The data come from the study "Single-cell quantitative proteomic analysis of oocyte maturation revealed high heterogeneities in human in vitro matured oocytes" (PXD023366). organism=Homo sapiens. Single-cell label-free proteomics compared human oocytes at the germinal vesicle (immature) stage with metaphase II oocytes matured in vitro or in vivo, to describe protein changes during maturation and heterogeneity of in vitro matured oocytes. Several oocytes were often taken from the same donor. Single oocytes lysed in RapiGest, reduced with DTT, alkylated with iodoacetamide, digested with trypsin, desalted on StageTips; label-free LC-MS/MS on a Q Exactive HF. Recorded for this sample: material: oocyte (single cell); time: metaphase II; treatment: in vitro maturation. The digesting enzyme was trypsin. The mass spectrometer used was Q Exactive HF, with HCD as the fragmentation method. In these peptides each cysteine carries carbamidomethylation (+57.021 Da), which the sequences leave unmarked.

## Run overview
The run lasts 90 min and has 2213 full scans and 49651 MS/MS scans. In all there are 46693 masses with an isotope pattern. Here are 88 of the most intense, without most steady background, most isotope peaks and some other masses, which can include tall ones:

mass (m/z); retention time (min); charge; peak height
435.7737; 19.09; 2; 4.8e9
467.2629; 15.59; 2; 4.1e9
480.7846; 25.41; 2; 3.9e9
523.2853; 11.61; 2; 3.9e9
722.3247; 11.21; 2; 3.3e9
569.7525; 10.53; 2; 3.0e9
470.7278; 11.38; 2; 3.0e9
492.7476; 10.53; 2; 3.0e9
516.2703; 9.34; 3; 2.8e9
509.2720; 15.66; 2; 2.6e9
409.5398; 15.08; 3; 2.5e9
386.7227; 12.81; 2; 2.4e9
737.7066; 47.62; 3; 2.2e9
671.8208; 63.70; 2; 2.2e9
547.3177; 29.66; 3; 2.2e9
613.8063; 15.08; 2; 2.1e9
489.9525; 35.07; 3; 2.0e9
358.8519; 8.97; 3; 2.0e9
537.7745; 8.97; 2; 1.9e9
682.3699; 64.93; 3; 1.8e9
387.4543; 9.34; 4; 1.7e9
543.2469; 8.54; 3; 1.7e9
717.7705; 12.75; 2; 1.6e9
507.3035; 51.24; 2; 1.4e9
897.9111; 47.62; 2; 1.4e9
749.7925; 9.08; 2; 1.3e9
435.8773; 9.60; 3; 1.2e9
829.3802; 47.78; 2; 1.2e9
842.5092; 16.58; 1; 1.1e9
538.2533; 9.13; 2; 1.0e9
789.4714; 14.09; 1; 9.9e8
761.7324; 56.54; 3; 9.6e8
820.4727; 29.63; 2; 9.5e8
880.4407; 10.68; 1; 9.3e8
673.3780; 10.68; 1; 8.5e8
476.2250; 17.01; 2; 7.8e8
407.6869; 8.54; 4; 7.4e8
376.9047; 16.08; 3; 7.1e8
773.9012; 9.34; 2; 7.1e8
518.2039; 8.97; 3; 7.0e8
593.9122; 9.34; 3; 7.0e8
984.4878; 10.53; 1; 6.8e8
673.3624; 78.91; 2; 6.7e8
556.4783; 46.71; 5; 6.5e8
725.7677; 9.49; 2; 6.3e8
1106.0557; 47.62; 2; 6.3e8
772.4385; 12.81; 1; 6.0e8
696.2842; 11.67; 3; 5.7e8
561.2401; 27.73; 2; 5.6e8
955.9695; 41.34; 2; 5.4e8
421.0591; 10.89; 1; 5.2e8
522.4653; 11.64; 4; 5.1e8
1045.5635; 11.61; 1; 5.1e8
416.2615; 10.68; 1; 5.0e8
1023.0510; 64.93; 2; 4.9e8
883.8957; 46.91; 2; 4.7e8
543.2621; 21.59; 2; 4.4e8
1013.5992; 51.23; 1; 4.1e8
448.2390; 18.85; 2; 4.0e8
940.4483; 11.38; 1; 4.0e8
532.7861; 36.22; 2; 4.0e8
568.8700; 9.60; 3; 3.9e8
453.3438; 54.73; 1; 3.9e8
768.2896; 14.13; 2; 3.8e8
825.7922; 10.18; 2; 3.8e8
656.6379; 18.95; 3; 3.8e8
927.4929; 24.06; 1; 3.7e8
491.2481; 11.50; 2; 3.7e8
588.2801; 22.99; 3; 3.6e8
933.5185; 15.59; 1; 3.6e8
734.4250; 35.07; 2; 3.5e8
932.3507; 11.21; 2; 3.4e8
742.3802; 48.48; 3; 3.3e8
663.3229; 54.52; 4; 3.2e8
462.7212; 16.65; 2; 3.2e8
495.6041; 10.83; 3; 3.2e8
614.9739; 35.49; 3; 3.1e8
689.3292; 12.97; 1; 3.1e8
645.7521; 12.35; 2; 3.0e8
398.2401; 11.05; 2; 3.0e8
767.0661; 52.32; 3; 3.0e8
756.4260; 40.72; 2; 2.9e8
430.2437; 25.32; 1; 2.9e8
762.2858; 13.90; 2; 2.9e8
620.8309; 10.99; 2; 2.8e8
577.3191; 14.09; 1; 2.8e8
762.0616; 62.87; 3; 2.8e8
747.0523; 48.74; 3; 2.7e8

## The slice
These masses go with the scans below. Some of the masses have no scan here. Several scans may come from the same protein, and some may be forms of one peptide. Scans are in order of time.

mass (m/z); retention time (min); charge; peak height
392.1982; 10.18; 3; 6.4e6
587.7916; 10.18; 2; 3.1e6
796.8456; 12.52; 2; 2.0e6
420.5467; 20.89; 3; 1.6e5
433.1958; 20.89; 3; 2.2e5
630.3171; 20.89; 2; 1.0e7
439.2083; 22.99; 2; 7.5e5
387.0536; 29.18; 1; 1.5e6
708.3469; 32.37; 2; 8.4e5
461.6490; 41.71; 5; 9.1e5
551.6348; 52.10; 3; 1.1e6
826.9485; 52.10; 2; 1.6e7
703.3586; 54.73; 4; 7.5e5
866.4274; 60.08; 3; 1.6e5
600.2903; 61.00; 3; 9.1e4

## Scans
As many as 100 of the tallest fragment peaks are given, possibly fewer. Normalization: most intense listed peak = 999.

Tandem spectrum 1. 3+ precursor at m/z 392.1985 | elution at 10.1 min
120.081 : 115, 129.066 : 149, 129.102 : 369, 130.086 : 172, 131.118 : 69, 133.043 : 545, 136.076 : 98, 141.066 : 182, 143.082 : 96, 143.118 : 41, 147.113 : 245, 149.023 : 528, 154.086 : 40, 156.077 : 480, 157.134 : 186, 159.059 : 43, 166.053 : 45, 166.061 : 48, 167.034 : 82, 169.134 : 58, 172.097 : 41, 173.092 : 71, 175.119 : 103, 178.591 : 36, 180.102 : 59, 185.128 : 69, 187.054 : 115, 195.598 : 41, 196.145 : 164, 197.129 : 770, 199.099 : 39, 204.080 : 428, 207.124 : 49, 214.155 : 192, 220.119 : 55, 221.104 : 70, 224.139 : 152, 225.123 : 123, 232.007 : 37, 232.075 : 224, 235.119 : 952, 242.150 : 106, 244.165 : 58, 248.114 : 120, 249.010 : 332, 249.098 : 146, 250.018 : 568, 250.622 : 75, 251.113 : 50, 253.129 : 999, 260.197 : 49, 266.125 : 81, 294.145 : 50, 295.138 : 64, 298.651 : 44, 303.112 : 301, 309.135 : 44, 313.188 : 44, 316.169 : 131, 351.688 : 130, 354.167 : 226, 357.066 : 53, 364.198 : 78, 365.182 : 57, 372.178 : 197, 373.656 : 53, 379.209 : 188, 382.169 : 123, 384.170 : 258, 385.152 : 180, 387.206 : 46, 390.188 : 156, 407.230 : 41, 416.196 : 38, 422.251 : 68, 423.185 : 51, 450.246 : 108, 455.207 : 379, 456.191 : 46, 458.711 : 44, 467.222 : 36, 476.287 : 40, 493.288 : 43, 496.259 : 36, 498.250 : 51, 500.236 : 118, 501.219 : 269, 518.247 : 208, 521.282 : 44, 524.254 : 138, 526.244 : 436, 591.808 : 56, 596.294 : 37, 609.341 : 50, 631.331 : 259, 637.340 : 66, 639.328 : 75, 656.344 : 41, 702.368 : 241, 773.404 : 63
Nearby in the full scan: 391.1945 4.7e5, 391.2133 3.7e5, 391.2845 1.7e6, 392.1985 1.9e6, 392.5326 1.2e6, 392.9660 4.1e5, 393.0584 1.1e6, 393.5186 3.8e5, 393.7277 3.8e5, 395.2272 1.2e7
Leading candidate: QLCAALQHPH
Confidence: confident
Alternative assignments: -
Explained peaks:
| m/z | ion |
|---|---|
| 133.04 | imm C(cam) |
| 156.08 | y1 |
| 195.60 | y3^2 |
| 214.16 | a2 |
| 224.14 | b2-18 |
| 225.12 | b2-17 |
| 235.12 | y2-18 |
| 242.15 | b2 |
| 251.11 | y4-17^2 |
| 253.13 | y2 |
| 303.11 | internal CAA |
| 313.19 | internal ALQ |
| 316.17 | y5^2 |
| 351.69 | y6^2 |
| 372.18 | y3-18 |
| 379.21 | internal LQH |
| 384.17 | b3-18 |
| 385.15 | b3-17 |
| 387.21 | y7^2 |
| 390.19 | y3 |
| 416.20 | internal LCAA |
| 450.25 | internal ALQH |
| 455.21 | b4-18 |
| 456.19 | b4-17 |
| 458.71 | y8-17^2 |
| 467.22 | y8^2 |
| 500.24 | y4-18 |
| 501.22 | y4-17 |
| 518.25 | y4 |
| 526.24 | b5-18 |
| 631.33 | y5 |
| 639.33 | b6-18 |
| 702.37 | y6 |
| 773.40 | y7 |

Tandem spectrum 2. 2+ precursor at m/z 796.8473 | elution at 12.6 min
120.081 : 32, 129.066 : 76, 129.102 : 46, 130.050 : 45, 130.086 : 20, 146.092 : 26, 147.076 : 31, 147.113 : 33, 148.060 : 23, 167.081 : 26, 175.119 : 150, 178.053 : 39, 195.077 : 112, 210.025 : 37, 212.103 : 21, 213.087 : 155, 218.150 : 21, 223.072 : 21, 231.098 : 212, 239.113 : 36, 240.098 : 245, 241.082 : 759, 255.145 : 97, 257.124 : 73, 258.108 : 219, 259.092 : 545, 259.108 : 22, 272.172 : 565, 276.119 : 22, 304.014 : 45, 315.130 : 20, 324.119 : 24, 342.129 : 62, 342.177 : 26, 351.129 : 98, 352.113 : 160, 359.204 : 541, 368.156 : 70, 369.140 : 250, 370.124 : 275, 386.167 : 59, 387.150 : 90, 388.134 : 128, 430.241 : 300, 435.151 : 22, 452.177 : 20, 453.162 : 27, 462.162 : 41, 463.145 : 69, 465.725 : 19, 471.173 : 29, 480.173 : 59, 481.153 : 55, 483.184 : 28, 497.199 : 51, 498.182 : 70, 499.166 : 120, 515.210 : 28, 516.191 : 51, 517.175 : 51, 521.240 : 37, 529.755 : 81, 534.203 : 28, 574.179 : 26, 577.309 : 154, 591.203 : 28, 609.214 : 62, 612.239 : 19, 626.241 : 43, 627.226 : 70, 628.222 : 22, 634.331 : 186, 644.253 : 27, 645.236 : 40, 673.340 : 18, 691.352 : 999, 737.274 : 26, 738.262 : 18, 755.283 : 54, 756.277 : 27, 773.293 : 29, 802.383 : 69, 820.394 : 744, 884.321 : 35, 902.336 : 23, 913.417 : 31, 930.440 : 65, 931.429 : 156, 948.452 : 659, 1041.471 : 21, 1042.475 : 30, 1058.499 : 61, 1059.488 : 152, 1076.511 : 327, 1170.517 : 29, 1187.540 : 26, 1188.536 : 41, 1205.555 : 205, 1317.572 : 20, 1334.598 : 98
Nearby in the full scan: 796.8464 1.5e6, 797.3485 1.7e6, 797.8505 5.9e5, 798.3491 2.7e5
Leading candidate: EEEEQQEGGFASPR
Confidence: confident
Alternative assignments: -
Explained peaks:
| m/z | ion |
|---|---|
| 120.08 | imm F |
| 175.12 | y1 |
| 231.10 | a2 |
| 240.10 | internal EQ-18 |
| 241.08 | b2-18 |
| 255.15 | y2-17 |
| 257.12 | internal QQ |
| 258.11 | internal EQ |
| 259.09 | b2 |
| 272.17 | y2 |
| 315.13 | internal QEG |
| 342.18 | y3-17 |
| 359.20 | y3 |
| 368.16 | internal EQQ-18 |
| 369.14 | internal EEQ-18 |
| 370.12 | b3-18 |
| 386.17 | internal EQQ |
| 387.15 | internal EEQ |
| 388.13 | b3 |
| 430.24 | y4 |
| 465.73 | y9-18^2 |
| 499.17 | b4-18 |
| 515.21 | internal EEQQ |
| 516.19 | internal EEEQ |
| 517.18 | b4 |
| 529.76 | y10-18^2 |
| 577.31 | y5 |
| 627.23 | b5-18 |
| 634.33 | y6 |
| 645.24 | b5 |
| 673.34 | y7-18 |
| 691.35 | y7 |
| 755.28 | b6-18 |
| 773.29 | b6 |
| 802.38 | y8-18 |
| 820.39 | y8 |
| 884.32 | b7-18 |
| 902.34 | b7 |
| 930.44 | y9-18 |
| 931.43 | y9-17 |
| 948.45 | y9 |
| 1058.50 | y10-18 |
| 1059.49 | y10-17 |
| 1076.51 | y10 |
| 1187.54 | y11-18 |
| 1188.54 | y11-17 |
| 1205.56 | y11 |
| 1317.57 | y12-17 |
| 1334.60 | y12 |

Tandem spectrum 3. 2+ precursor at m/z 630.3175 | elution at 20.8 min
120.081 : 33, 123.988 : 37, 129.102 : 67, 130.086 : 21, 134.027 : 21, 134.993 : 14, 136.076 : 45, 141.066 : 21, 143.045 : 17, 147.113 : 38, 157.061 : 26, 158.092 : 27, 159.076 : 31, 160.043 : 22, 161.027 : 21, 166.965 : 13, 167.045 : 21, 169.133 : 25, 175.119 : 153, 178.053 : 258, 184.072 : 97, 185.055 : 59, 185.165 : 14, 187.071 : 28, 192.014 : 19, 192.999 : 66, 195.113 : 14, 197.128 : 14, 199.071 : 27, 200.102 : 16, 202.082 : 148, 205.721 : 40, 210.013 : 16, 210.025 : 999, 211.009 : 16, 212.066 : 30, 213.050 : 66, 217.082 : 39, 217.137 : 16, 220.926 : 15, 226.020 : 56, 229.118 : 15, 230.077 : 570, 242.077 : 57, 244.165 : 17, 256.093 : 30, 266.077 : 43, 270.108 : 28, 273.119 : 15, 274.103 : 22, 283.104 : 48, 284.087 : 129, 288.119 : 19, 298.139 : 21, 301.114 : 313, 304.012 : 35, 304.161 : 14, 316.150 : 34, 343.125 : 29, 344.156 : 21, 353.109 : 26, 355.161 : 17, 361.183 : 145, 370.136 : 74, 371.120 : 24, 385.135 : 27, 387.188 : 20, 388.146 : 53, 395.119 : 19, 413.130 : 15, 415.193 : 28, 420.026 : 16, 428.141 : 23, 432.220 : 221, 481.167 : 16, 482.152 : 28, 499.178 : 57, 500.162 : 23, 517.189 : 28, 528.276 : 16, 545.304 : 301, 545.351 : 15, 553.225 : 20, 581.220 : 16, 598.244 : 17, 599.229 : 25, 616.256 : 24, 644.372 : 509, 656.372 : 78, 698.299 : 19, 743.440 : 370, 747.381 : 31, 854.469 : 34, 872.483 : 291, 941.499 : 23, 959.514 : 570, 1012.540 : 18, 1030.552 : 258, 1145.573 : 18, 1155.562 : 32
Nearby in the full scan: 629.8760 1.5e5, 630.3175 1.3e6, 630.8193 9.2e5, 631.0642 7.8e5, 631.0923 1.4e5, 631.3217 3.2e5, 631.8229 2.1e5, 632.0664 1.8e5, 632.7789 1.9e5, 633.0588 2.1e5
Leading candidate: NDASEVVLAGER
Confidence: confident
Alternative assignments: -
Explained peaks:
| m/z | ion |
|---|---|
| 141.07 | internal AS-18 |
| 158.09 | y1-17 |
| 159.08 | internal AS |
| 175.12 | y1 |
| 187.07 | internal DA |
| 199.07 | internal SE-18 |
| 202.08 | a2 |
| 212.07 | b2-18 |
| 213.05 | b2-17 |
| 217.08 | internal SE |
| 229.12 | internal EV |
| 230.08 | b2 |
| 256.09 | internal DAS-18 |
| 270.11 | internal ASE-18 |
| 273.12 | a3 |
| 274.10 | internal DAS |
| 283.10 | b3-18 |
| 284.09 | b3-17 |
| 288.12 | internal ASE |
| 298.14 | internal SEV-18 |
| 301.11 | b3 |
| 304.16 | y2 |
| 316.15 | internal SEV |
| 344.16 | y3-17 |
| 361.18 | y3 |
| 370.14 | b4-18 |
| 371.12 | b4-17 |
| 387.19 | internal ASEV |
| 388.15 | b4 |
| 415.19 | y4-17 |
| 432.22 | y4 |
| 499.18 | b5-18 |
| 500.16 | b5-17 |
| 517.19 | b5 |
| 528.28 | y5-17 |
| 545.30 | y5 |
| 598.24 | b6-18 |
| 599.23 | b6-17 |
| 616.26 | b6 |
| 644.37 | y6 |
| 698.30 | b7-17 |
| 743.44 | y7 |
| 854.47 | y8-18 |
| 872.48 | y8 |
| 941.50 | y9-18 |
| 959.51 | y9 |
| 1012.54 | y10-18 |
| 1030.55 | y10 |
| 1145.57 | y11 |

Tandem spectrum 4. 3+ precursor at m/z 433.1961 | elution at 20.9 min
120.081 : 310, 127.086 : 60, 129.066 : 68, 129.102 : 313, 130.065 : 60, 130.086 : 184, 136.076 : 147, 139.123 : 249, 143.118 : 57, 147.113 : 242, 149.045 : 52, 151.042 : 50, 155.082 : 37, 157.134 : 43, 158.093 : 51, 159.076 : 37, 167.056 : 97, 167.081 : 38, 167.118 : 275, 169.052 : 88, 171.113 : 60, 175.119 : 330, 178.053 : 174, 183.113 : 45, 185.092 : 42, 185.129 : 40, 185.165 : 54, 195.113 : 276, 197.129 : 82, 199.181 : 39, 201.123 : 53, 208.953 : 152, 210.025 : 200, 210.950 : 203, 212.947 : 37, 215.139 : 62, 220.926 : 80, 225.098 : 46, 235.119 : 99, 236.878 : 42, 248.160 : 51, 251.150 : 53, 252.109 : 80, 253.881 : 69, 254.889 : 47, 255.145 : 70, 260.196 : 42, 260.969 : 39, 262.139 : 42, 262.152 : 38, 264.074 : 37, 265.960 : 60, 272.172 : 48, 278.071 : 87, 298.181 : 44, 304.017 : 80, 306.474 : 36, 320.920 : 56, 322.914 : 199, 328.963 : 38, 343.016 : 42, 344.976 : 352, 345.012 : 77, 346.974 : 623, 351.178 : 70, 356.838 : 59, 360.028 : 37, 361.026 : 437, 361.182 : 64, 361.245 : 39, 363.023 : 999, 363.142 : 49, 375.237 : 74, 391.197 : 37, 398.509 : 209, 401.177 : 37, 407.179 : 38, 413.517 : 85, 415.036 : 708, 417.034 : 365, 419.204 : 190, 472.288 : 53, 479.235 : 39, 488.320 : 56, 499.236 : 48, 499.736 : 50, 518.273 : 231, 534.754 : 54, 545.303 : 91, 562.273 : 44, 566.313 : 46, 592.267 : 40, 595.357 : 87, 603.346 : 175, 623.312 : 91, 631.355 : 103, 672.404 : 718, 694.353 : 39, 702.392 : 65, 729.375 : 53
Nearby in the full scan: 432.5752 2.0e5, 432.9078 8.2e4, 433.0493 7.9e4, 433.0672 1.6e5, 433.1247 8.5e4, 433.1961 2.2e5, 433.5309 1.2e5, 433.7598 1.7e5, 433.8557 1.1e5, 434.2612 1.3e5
Leading candidate: NDASEVVLAGER with a calcium ion in place of two protons (+37.947 Da) (unlocalised)
Confidence: doubtful
Alternative assignments: -
Explained peaks:
| m/z | ion |
|---|---|
| 158.09 | y1-17 |
| 175.12 | y1 |
| 356.84 | y10^3 |
| 361.18 | y3 |
| 499.24 | y9^2 |
| 499.74 | y9^2 iso1 |
| 534.75 | y10^2 |
| 545.30 | y5 |
| 592.27 | y11^2 |

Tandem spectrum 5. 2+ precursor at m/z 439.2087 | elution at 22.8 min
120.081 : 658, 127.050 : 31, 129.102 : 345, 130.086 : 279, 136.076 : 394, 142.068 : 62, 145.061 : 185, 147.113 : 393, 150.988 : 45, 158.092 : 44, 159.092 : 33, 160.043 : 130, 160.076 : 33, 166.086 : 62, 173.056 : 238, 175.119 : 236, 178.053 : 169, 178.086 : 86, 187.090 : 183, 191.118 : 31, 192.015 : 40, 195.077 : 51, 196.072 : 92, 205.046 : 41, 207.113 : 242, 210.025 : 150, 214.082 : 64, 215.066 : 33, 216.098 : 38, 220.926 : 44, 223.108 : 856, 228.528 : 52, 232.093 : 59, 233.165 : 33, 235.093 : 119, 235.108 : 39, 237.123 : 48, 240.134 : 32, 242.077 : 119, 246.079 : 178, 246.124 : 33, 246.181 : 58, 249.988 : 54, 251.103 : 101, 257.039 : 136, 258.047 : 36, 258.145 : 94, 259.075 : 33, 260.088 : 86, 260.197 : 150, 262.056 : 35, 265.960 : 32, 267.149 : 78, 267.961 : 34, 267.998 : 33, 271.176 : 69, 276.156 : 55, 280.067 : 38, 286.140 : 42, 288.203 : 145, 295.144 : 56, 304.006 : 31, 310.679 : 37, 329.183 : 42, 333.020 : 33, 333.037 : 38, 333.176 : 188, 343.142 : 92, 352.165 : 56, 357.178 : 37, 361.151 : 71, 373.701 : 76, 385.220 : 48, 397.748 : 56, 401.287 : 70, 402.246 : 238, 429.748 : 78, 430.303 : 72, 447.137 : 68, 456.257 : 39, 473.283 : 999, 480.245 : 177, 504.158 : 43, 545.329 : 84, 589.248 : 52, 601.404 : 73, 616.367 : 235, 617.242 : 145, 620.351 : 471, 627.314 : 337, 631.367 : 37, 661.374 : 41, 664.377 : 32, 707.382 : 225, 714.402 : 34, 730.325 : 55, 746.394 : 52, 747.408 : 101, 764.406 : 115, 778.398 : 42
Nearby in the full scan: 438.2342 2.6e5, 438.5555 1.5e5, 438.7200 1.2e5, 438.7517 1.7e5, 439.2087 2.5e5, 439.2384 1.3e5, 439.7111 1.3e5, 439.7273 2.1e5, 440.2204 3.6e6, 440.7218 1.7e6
Leading candidate: SYFFGEK
Confidence: confident
Alternative assignments: -
Explained peaks:
| m/z | ion |
|---|---|
| 120.08 | imm F |
| 129.10 | y1-18 |
| 130.09 | y1-17 |
| 136.08 | imm Y |
| 147.11 | y1 |
| 223.11 | a2 |
| 251.10 | b2 |
| 258.15 | y2-18 |
| 276.16 | y2 |
| 333.18 | y3 |
| 352.17 | internal FFG |
| 480.25 | y4 |
| 627.31 | y5 |

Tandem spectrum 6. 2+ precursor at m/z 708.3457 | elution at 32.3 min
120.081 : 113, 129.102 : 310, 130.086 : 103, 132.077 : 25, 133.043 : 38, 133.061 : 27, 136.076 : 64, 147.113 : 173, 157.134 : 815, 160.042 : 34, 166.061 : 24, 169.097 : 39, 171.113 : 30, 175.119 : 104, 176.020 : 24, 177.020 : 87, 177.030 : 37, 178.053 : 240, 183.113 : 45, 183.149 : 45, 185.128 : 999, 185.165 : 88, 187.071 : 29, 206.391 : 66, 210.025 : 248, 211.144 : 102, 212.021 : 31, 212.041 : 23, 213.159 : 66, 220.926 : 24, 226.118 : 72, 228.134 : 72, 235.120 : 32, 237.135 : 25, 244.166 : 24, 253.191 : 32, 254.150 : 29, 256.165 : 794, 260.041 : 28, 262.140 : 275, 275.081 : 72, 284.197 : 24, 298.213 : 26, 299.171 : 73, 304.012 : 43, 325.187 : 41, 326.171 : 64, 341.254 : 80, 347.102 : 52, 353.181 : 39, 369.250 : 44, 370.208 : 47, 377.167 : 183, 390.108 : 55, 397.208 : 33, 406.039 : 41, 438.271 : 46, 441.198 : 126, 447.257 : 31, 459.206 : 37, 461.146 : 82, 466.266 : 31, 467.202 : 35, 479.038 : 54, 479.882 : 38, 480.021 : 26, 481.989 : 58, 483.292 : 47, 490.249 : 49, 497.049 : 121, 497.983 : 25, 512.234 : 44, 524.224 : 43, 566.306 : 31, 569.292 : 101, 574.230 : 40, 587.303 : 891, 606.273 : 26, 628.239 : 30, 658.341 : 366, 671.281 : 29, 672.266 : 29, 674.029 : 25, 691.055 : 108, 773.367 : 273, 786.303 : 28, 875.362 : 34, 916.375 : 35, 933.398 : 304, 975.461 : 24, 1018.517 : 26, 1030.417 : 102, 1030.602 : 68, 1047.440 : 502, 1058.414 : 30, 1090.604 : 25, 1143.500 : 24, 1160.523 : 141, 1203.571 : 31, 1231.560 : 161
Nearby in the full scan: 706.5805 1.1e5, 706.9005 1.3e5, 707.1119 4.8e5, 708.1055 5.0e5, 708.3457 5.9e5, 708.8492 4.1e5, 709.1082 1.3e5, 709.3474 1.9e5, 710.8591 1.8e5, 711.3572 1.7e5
Leading candidate: ALALNCDAPLDDK
Confidence: confident
Alternative assignments: -
Explained peaks:
| m/z | ion |
|---|---|
| 129.10 | y1-18 |
| 130.09 | y1-17 |
| 133.04 | imm C(cam) |
| 147.11 | y1 |
| 157.13 | a2 |
| 169.10 | internal AP |
| 183.15 | internal PL-28 |
| 185.13 | b2 |
| 187.07 | internal DA |
| 211.14 | internal PL |
| 228.13 | internal LN |
| 256.17 | b3 |
| 262.14 | y2 |
| 275.08 | internal NC |
| 298.21 | internal LAL |
| 299.17 | internal ALN |
| 326.17 | internal PLD |
| 341.25 | a4 |
| 347.10 | internal CDA |
| 369.25 | b4 |
| 377.17 | y3 |
| 390.11 | internal NCD |
| 397.21 | internal DAPL |
| 441.20 | internal PLDD |
| 461.15 | internal NCDA |
| 466.27 | b5-17 |
| 467.20 | y8^2 |
| 483.29 | b5 |
| 490.25 | y4 |
| 524.22 | y9^2 |
| 569.29 | y5-18 |
| 587.30 | y5 |
| 658.34 | y6 |
| 773.37 | y7 |
| 916.38 | y8-17 |
| 933.40 | y8 |
| 1030.42 | y9-17 |
| 1047.44 | y9 |
| 1143.50 | y10-17 |
| 1160.52 | y10 |
| 1231.56 | y11 |

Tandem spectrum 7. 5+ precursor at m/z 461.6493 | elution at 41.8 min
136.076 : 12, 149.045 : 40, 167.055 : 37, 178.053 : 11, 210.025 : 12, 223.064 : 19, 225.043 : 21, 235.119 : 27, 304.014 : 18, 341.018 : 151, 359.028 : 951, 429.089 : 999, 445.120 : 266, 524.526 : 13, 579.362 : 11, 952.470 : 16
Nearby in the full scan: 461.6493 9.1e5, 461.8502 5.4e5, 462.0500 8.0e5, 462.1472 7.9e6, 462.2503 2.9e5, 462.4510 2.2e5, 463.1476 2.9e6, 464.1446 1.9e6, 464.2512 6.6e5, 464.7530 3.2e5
Leading candidate: IPHLTISHGPWIDEEYKIR
Confidence: tentative
Alternative assignments: -
Explained peaks:
| m/z | ion |
|---|---|
| 136.08 | imm Y |
| 579.36 | y4 |
| 952.47 | y7 |

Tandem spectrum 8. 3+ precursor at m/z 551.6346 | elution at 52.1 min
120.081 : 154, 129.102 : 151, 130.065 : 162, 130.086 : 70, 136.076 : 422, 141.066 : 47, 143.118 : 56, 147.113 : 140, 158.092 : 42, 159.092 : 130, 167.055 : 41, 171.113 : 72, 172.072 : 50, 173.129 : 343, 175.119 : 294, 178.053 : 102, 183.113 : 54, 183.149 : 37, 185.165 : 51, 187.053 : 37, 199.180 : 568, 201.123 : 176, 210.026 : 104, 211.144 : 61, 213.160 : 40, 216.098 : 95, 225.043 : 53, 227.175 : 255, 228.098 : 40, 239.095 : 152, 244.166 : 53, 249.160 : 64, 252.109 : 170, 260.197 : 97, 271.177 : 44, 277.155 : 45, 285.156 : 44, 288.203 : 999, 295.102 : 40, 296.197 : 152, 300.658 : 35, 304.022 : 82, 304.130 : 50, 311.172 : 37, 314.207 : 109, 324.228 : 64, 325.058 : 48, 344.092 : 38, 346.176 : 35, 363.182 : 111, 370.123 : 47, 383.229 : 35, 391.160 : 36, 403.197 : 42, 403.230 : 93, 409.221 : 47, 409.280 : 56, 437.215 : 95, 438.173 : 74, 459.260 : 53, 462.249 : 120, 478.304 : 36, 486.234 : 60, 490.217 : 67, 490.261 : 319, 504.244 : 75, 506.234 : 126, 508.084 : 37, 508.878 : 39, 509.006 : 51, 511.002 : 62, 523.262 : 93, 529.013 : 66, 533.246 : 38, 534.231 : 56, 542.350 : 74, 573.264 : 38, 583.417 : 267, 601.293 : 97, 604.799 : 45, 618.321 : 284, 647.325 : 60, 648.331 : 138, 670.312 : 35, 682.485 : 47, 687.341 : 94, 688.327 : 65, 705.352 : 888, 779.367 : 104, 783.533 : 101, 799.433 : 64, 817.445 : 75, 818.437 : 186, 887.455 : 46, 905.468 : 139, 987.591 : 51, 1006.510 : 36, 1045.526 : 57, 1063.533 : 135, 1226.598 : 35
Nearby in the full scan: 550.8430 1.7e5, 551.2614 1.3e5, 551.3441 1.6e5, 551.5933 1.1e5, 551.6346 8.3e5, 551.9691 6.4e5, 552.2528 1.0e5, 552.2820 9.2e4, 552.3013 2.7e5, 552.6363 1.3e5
Leading candidate: LLSLYGTSLSQSDIR
Confidence: confident
Alternative assignments: -
Explained peaks:
| m/z | ion |
|---|---|
| 136.08 | imm Y |
| 158.09 | y1-17 |
| 173.13 | internal LS-28 |
| 175.12 | y1 |
| 183.11 | internal LS-18 |
| 199.18 | a2 |
| 201.12 | internal LS |
| 216.10 | internal SQ |
| 227.18 | b2 |
| 249.16 | internal LY-28 |
| 271.18 | y2-17 |
| 277.16 | internal LY |
| 288.20 | y2 |
| 296.20 | b3-18 |
| 300.66 | y5-18^2 |
| 314.21 | b3 |
| 403.23 | y3 |
| 409.28 | b4-18 |
| 490.26 | y4 |
| 523.26 | y10-18^2 |
| 601.29 | y5-17 |
| 604.80 | y11-18^2 |
| 618.32 | y5 |
| 687.34 | y6-18 |
| 688.33 | y6-17 |
| 705.35 | y6 |
| 817.45 | b8-18 |
| 818.44 | y7 |
| 887.46 | y8-18 |
| 905.47 | y8 |
| 1006.51 | y9 |
| 1045.53 | y10-18 |
| 1063.53 | y10 |
| 1226.60 | y11 |
Probable co-eluting peptide: LGM[Oxidation]TVPLILK [z=2] - y1 147.11, b2 171.11, y2 260.20, y5 583.42, y6 682.49, y7 783.53, y9 987.59

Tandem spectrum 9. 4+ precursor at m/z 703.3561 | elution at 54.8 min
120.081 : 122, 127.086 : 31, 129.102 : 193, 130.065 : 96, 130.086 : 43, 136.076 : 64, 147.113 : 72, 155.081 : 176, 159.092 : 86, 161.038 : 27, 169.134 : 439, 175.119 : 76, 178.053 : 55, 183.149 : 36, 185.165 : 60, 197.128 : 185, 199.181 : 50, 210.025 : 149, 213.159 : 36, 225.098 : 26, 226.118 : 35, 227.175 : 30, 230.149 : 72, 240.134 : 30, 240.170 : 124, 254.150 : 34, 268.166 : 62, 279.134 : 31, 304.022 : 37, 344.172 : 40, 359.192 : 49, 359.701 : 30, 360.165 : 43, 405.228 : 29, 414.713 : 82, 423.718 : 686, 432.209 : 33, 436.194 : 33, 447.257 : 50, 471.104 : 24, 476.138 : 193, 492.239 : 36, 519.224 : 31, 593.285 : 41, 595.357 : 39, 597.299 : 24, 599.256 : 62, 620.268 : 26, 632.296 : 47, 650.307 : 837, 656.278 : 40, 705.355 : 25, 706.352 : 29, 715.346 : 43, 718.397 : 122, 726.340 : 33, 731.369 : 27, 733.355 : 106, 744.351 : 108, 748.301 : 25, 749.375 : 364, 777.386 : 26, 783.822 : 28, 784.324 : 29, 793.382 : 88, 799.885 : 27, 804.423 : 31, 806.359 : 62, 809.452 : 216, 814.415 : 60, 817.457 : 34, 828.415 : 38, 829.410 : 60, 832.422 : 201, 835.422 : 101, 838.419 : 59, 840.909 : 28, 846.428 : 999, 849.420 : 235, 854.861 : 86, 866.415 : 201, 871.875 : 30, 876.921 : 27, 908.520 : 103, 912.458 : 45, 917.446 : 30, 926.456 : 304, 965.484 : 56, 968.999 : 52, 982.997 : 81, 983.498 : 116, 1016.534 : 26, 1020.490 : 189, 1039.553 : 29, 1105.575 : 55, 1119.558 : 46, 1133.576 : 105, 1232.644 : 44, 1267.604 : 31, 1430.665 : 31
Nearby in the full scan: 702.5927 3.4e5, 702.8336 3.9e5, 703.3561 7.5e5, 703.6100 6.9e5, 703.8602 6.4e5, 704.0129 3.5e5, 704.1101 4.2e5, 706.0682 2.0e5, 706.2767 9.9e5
Leading candidate: TKECTIVPSNHYGPIPGIPVGTMWR
Confidence: fairly confident
Alternative assignments: -
Explained peaks:
| m/z | ion |
|---|---|
| 127.09 | internal GP-28 |
| 136.08 | imm Y |
| 155.08 | internal GP |
| 159.09 | imm W |
| 169.13 | internal VP-28 |
| 175.12 | y1 |
| 185.17 | internal IV-28 |
| 197.13 | internal VP |
| 213.16 | internal IV |
| 230.15 | b2 |
| 254.15 | internal PVG |
| 268.17 | internal GPI |
| 344.17 | y2-17 |
| 359.19 | b3 |
| 414.71 | y7-18^2 |
| 423.72 | y7^2 |
| 436.19 | internal PSNH |
| 492.24 | y3 |
| 519.22 | b4 |
| 593.29 | y4 |
| 599.26 | internal PSNHY |
| 620.27 | b5 |
| 632.30 | y5-18 |
| 650.31 | y5 |
| 656.28 | internal PSNHYG |
| 705.36 | a6 |
| 715.35 | b6-18 |
| 731.37 | y6-18 |
| 733.36 | b6 |
| 744.35 | b13^2 |
| 749.38 | y6 |
| 804.42 | a7 |
| 814.42 | b7-18 |
| 828.42 | y7-18 |
| 829.41 | y7-17 |
| 832.42 | b7 |
| 840.91 | b15-17^2 |
| 846.43 | y7 |
| 849.42 | b15^2 |
| 917.45 | b17-18^2 |
| 926.46 | b17^2 |
| 983.00 | b18^2 |
| 983.50 | b18^2 iso1 |
| 1016.53 | y9 |
| 1267.60 | b11 |
| 1430.67 | b12 |

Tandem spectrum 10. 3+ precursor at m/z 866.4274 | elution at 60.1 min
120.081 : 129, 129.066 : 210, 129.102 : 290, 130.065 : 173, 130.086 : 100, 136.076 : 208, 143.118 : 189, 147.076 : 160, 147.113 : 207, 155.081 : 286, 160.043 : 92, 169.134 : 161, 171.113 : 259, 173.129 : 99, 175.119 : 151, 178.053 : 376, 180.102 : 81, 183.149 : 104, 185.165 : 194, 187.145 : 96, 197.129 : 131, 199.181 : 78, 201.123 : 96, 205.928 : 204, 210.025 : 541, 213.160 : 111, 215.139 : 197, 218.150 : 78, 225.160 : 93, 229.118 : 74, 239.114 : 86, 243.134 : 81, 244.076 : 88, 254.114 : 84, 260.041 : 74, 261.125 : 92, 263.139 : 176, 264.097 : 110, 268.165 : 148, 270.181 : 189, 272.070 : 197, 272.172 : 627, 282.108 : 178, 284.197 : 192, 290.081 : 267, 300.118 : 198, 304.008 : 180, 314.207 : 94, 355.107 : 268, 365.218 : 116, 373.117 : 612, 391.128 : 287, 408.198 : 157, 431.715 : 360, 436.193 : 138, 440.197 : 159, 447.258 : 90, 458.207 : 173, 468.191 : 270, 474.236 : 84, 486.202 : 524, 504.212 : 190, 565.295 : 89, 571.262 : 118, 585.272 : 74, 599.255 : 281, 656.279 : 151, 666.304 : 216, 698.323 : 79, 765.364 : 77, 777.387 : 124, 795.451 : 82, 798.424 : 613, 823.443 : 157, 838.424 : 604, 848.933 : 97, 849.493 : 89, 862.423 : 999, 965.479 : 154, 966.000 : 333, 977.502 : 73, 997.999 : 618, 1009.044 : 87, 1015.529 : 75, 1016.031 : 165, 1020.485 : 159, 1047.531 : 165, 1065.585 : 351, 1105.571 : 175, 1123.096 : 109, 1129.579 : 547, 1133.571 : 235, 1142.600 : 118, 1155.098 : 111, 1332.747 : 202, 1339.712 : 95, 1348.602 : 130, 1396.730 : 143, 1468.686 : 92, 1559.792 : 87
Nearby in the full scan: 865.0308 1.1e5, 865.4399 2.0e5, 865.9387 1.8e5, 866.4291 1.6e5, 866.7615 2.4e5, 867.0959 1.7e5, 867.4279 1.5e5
Leading candidate: ECTIVPSNHYGPIPGIPVGTM[Oxidation]WR
Confidence: confident
Alternative assignments: -
Explained peaks:
| m/z | ion |
|---|---|
| 136.08 | imm Y |
| 175.12 | y1 |
| 268.17 | internal GPI |
| 272.07 | b2-18 |
| 290.08 | b2 |
| 314.21 | internal TIV |
| 365.22 | internal GPIP |
| 373.12 | b3-18 |
| 391.13 | b3 |
| 431.72 | y7^2 |
| 436.19 | internal PSNH |
| 474.24 | internal CTIV |
| 486.20 | b4-18 |
| 504.21 | b4 |
| 565.30 | y10^2 |
| 585.27 | b5-18 |
| 599.26 | internal PSNHY |
| 656.28 | internal PSNHYG |
| 666.30 | y5 |
| 765.36 | y6 |
| 798.42 | y7-64 |
| 848.93 | y15^2 |
| 862.42 | y7 |
| 966.00 | y18-64^2 |
| 998.00 | y18^2 |
| 1015.53 | y19-64^2 |
| 1016.03 | y19-64^2 iso1 |
| 1047.53 | y19^2 |
| 1065.59 | y10-64 |
| 1129.58 | y10 |
| 1332.75 | y13-64 |
| 1339.71 | y12 |
| 1396.73 | y13 |
| 1468.69 | b13 |
| 1559.79 | y14 |

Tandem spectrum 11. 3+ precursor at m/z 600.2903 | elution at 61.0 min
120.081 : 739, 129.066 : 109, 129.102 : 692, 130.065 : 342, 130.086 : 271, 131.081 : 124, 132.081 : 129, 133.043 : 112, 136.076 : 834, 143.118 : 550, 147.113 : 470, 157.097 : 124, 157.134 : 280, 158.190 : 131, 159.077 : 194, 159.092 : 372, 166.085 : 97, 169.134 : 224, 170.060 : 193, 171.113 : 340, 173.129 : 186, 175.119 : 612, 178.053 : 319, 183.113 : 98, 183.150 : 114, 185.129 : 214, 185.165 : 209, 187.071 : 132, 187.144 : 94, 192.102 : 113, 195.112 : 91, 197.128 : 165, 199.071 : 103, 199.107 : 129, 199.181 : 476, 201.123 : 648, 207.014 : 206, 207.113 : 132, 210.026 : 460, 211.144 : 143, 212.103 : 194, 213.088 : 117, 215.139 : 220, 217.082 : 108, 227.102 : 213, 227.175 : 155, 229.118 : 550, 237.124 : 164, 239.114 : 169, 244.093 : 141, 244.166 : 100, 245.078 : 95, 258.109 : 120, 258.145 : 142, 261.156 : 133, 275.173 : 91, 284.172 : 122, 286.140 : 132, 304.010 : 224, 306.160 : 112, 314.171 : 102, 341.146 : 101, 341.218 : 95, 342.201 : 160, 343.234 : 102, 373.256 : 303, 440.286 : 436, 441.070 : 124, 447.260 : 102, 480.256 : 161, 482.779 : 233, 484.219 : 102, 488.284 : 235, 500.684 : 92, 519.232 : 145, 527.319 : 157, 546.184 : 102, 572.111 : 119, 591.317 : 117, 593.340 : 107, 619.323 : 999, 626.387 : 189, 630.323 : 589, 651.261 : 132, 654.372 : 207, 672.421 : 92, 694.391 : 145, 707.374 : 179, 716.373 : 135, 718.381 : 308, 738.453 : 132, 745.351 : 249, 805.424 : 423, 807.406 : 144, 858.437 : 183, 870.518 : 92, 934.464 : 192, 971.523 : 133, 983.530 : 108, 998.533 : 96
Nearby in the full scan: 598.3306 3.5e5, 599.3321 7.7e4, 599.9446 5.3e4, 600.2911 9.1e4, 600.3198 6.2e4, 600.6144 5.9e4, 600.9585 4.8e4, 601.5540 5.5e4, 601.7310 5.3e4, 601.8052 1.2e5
Leading candidate: YTEGAELTESVMDVVR
Confidence: confident
Alternative assignments: -
Explained peaks:
| m/z | ion |
|---|---|
| 136.08 | imm Y |
| 175.12 | y1 |
| 237.12 | a2 |
| 258.11 | internal EGA |
| 314.17 | internal AEL |
| 373.26 | y3 |
| 488.28 | y4 |
| 619.32 | y5 |
| 630.32 | y11-18^2 |
| 651.26 | b6 |
| 805.42 | y7 |
| 934.46 | y8 |

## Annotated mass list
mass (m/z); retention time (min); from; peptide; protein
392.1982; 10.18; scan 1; QLCAALQHPH; NLRP9
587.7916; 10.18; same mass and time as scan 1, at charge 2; QLCAALQHPH; NLRP9
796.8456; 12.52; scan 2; EEEEQQEGGFASPR; UHRF1
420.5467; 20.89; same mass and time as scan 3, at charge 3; NDASEVVLAGER; UHRF1
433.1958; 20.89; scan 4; NDASEVVLAGER, carrying a calcium ion in place of two protons (+37.947 Da) at an undetermined site (only a guess); UHRF1, if the peptide is right
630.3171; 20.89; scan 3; NDASEVVLAGER; UHRF1
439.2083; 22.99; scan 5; SYFFGEK; NLRP9
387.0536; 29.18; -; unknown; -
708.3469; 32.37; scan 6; ALALNCDAPLDDK; UHRF2
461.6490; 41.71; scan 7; IPHLTISHGPWIDEEYKIR (uncertain); NLRP9, if the peptide is right
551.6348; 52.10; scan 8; LLSLYGTSLSQSDIR; NLRP9
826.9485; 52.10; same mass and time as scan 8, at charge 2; LLSLYGTSLSQSDIR; NLRP9
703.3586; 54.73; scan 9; TKECTIVPSNHYGPIPGIPVGTMWR; UHRF1
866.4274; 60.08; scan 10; ECTIVPSNHYGPIPGIPVGTM[Oxidation]WR; UHRF1
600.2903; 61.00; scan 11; YTEGAELTESVMDVVR; TUBB8B

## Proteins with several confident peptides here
- Scans 1, 5 and 8: 3 peptides of NACHT, LRR and PYD domains-containing protein 9 (NLRP9, Q7RTR0). These scans cover residues 308-314, 689-703 and 875-884 of its 991 residues. Scan 7 may belong here too.
- Scans 2, 3, 9 and 10: 4 peptides of E3 ubiquitin-protein ligase UHRF1 (UHRF1, Q96T88). These scans cover residues 365-376, 407-431 and 628-641 of its 793 residues. Scan 4 may belong here too.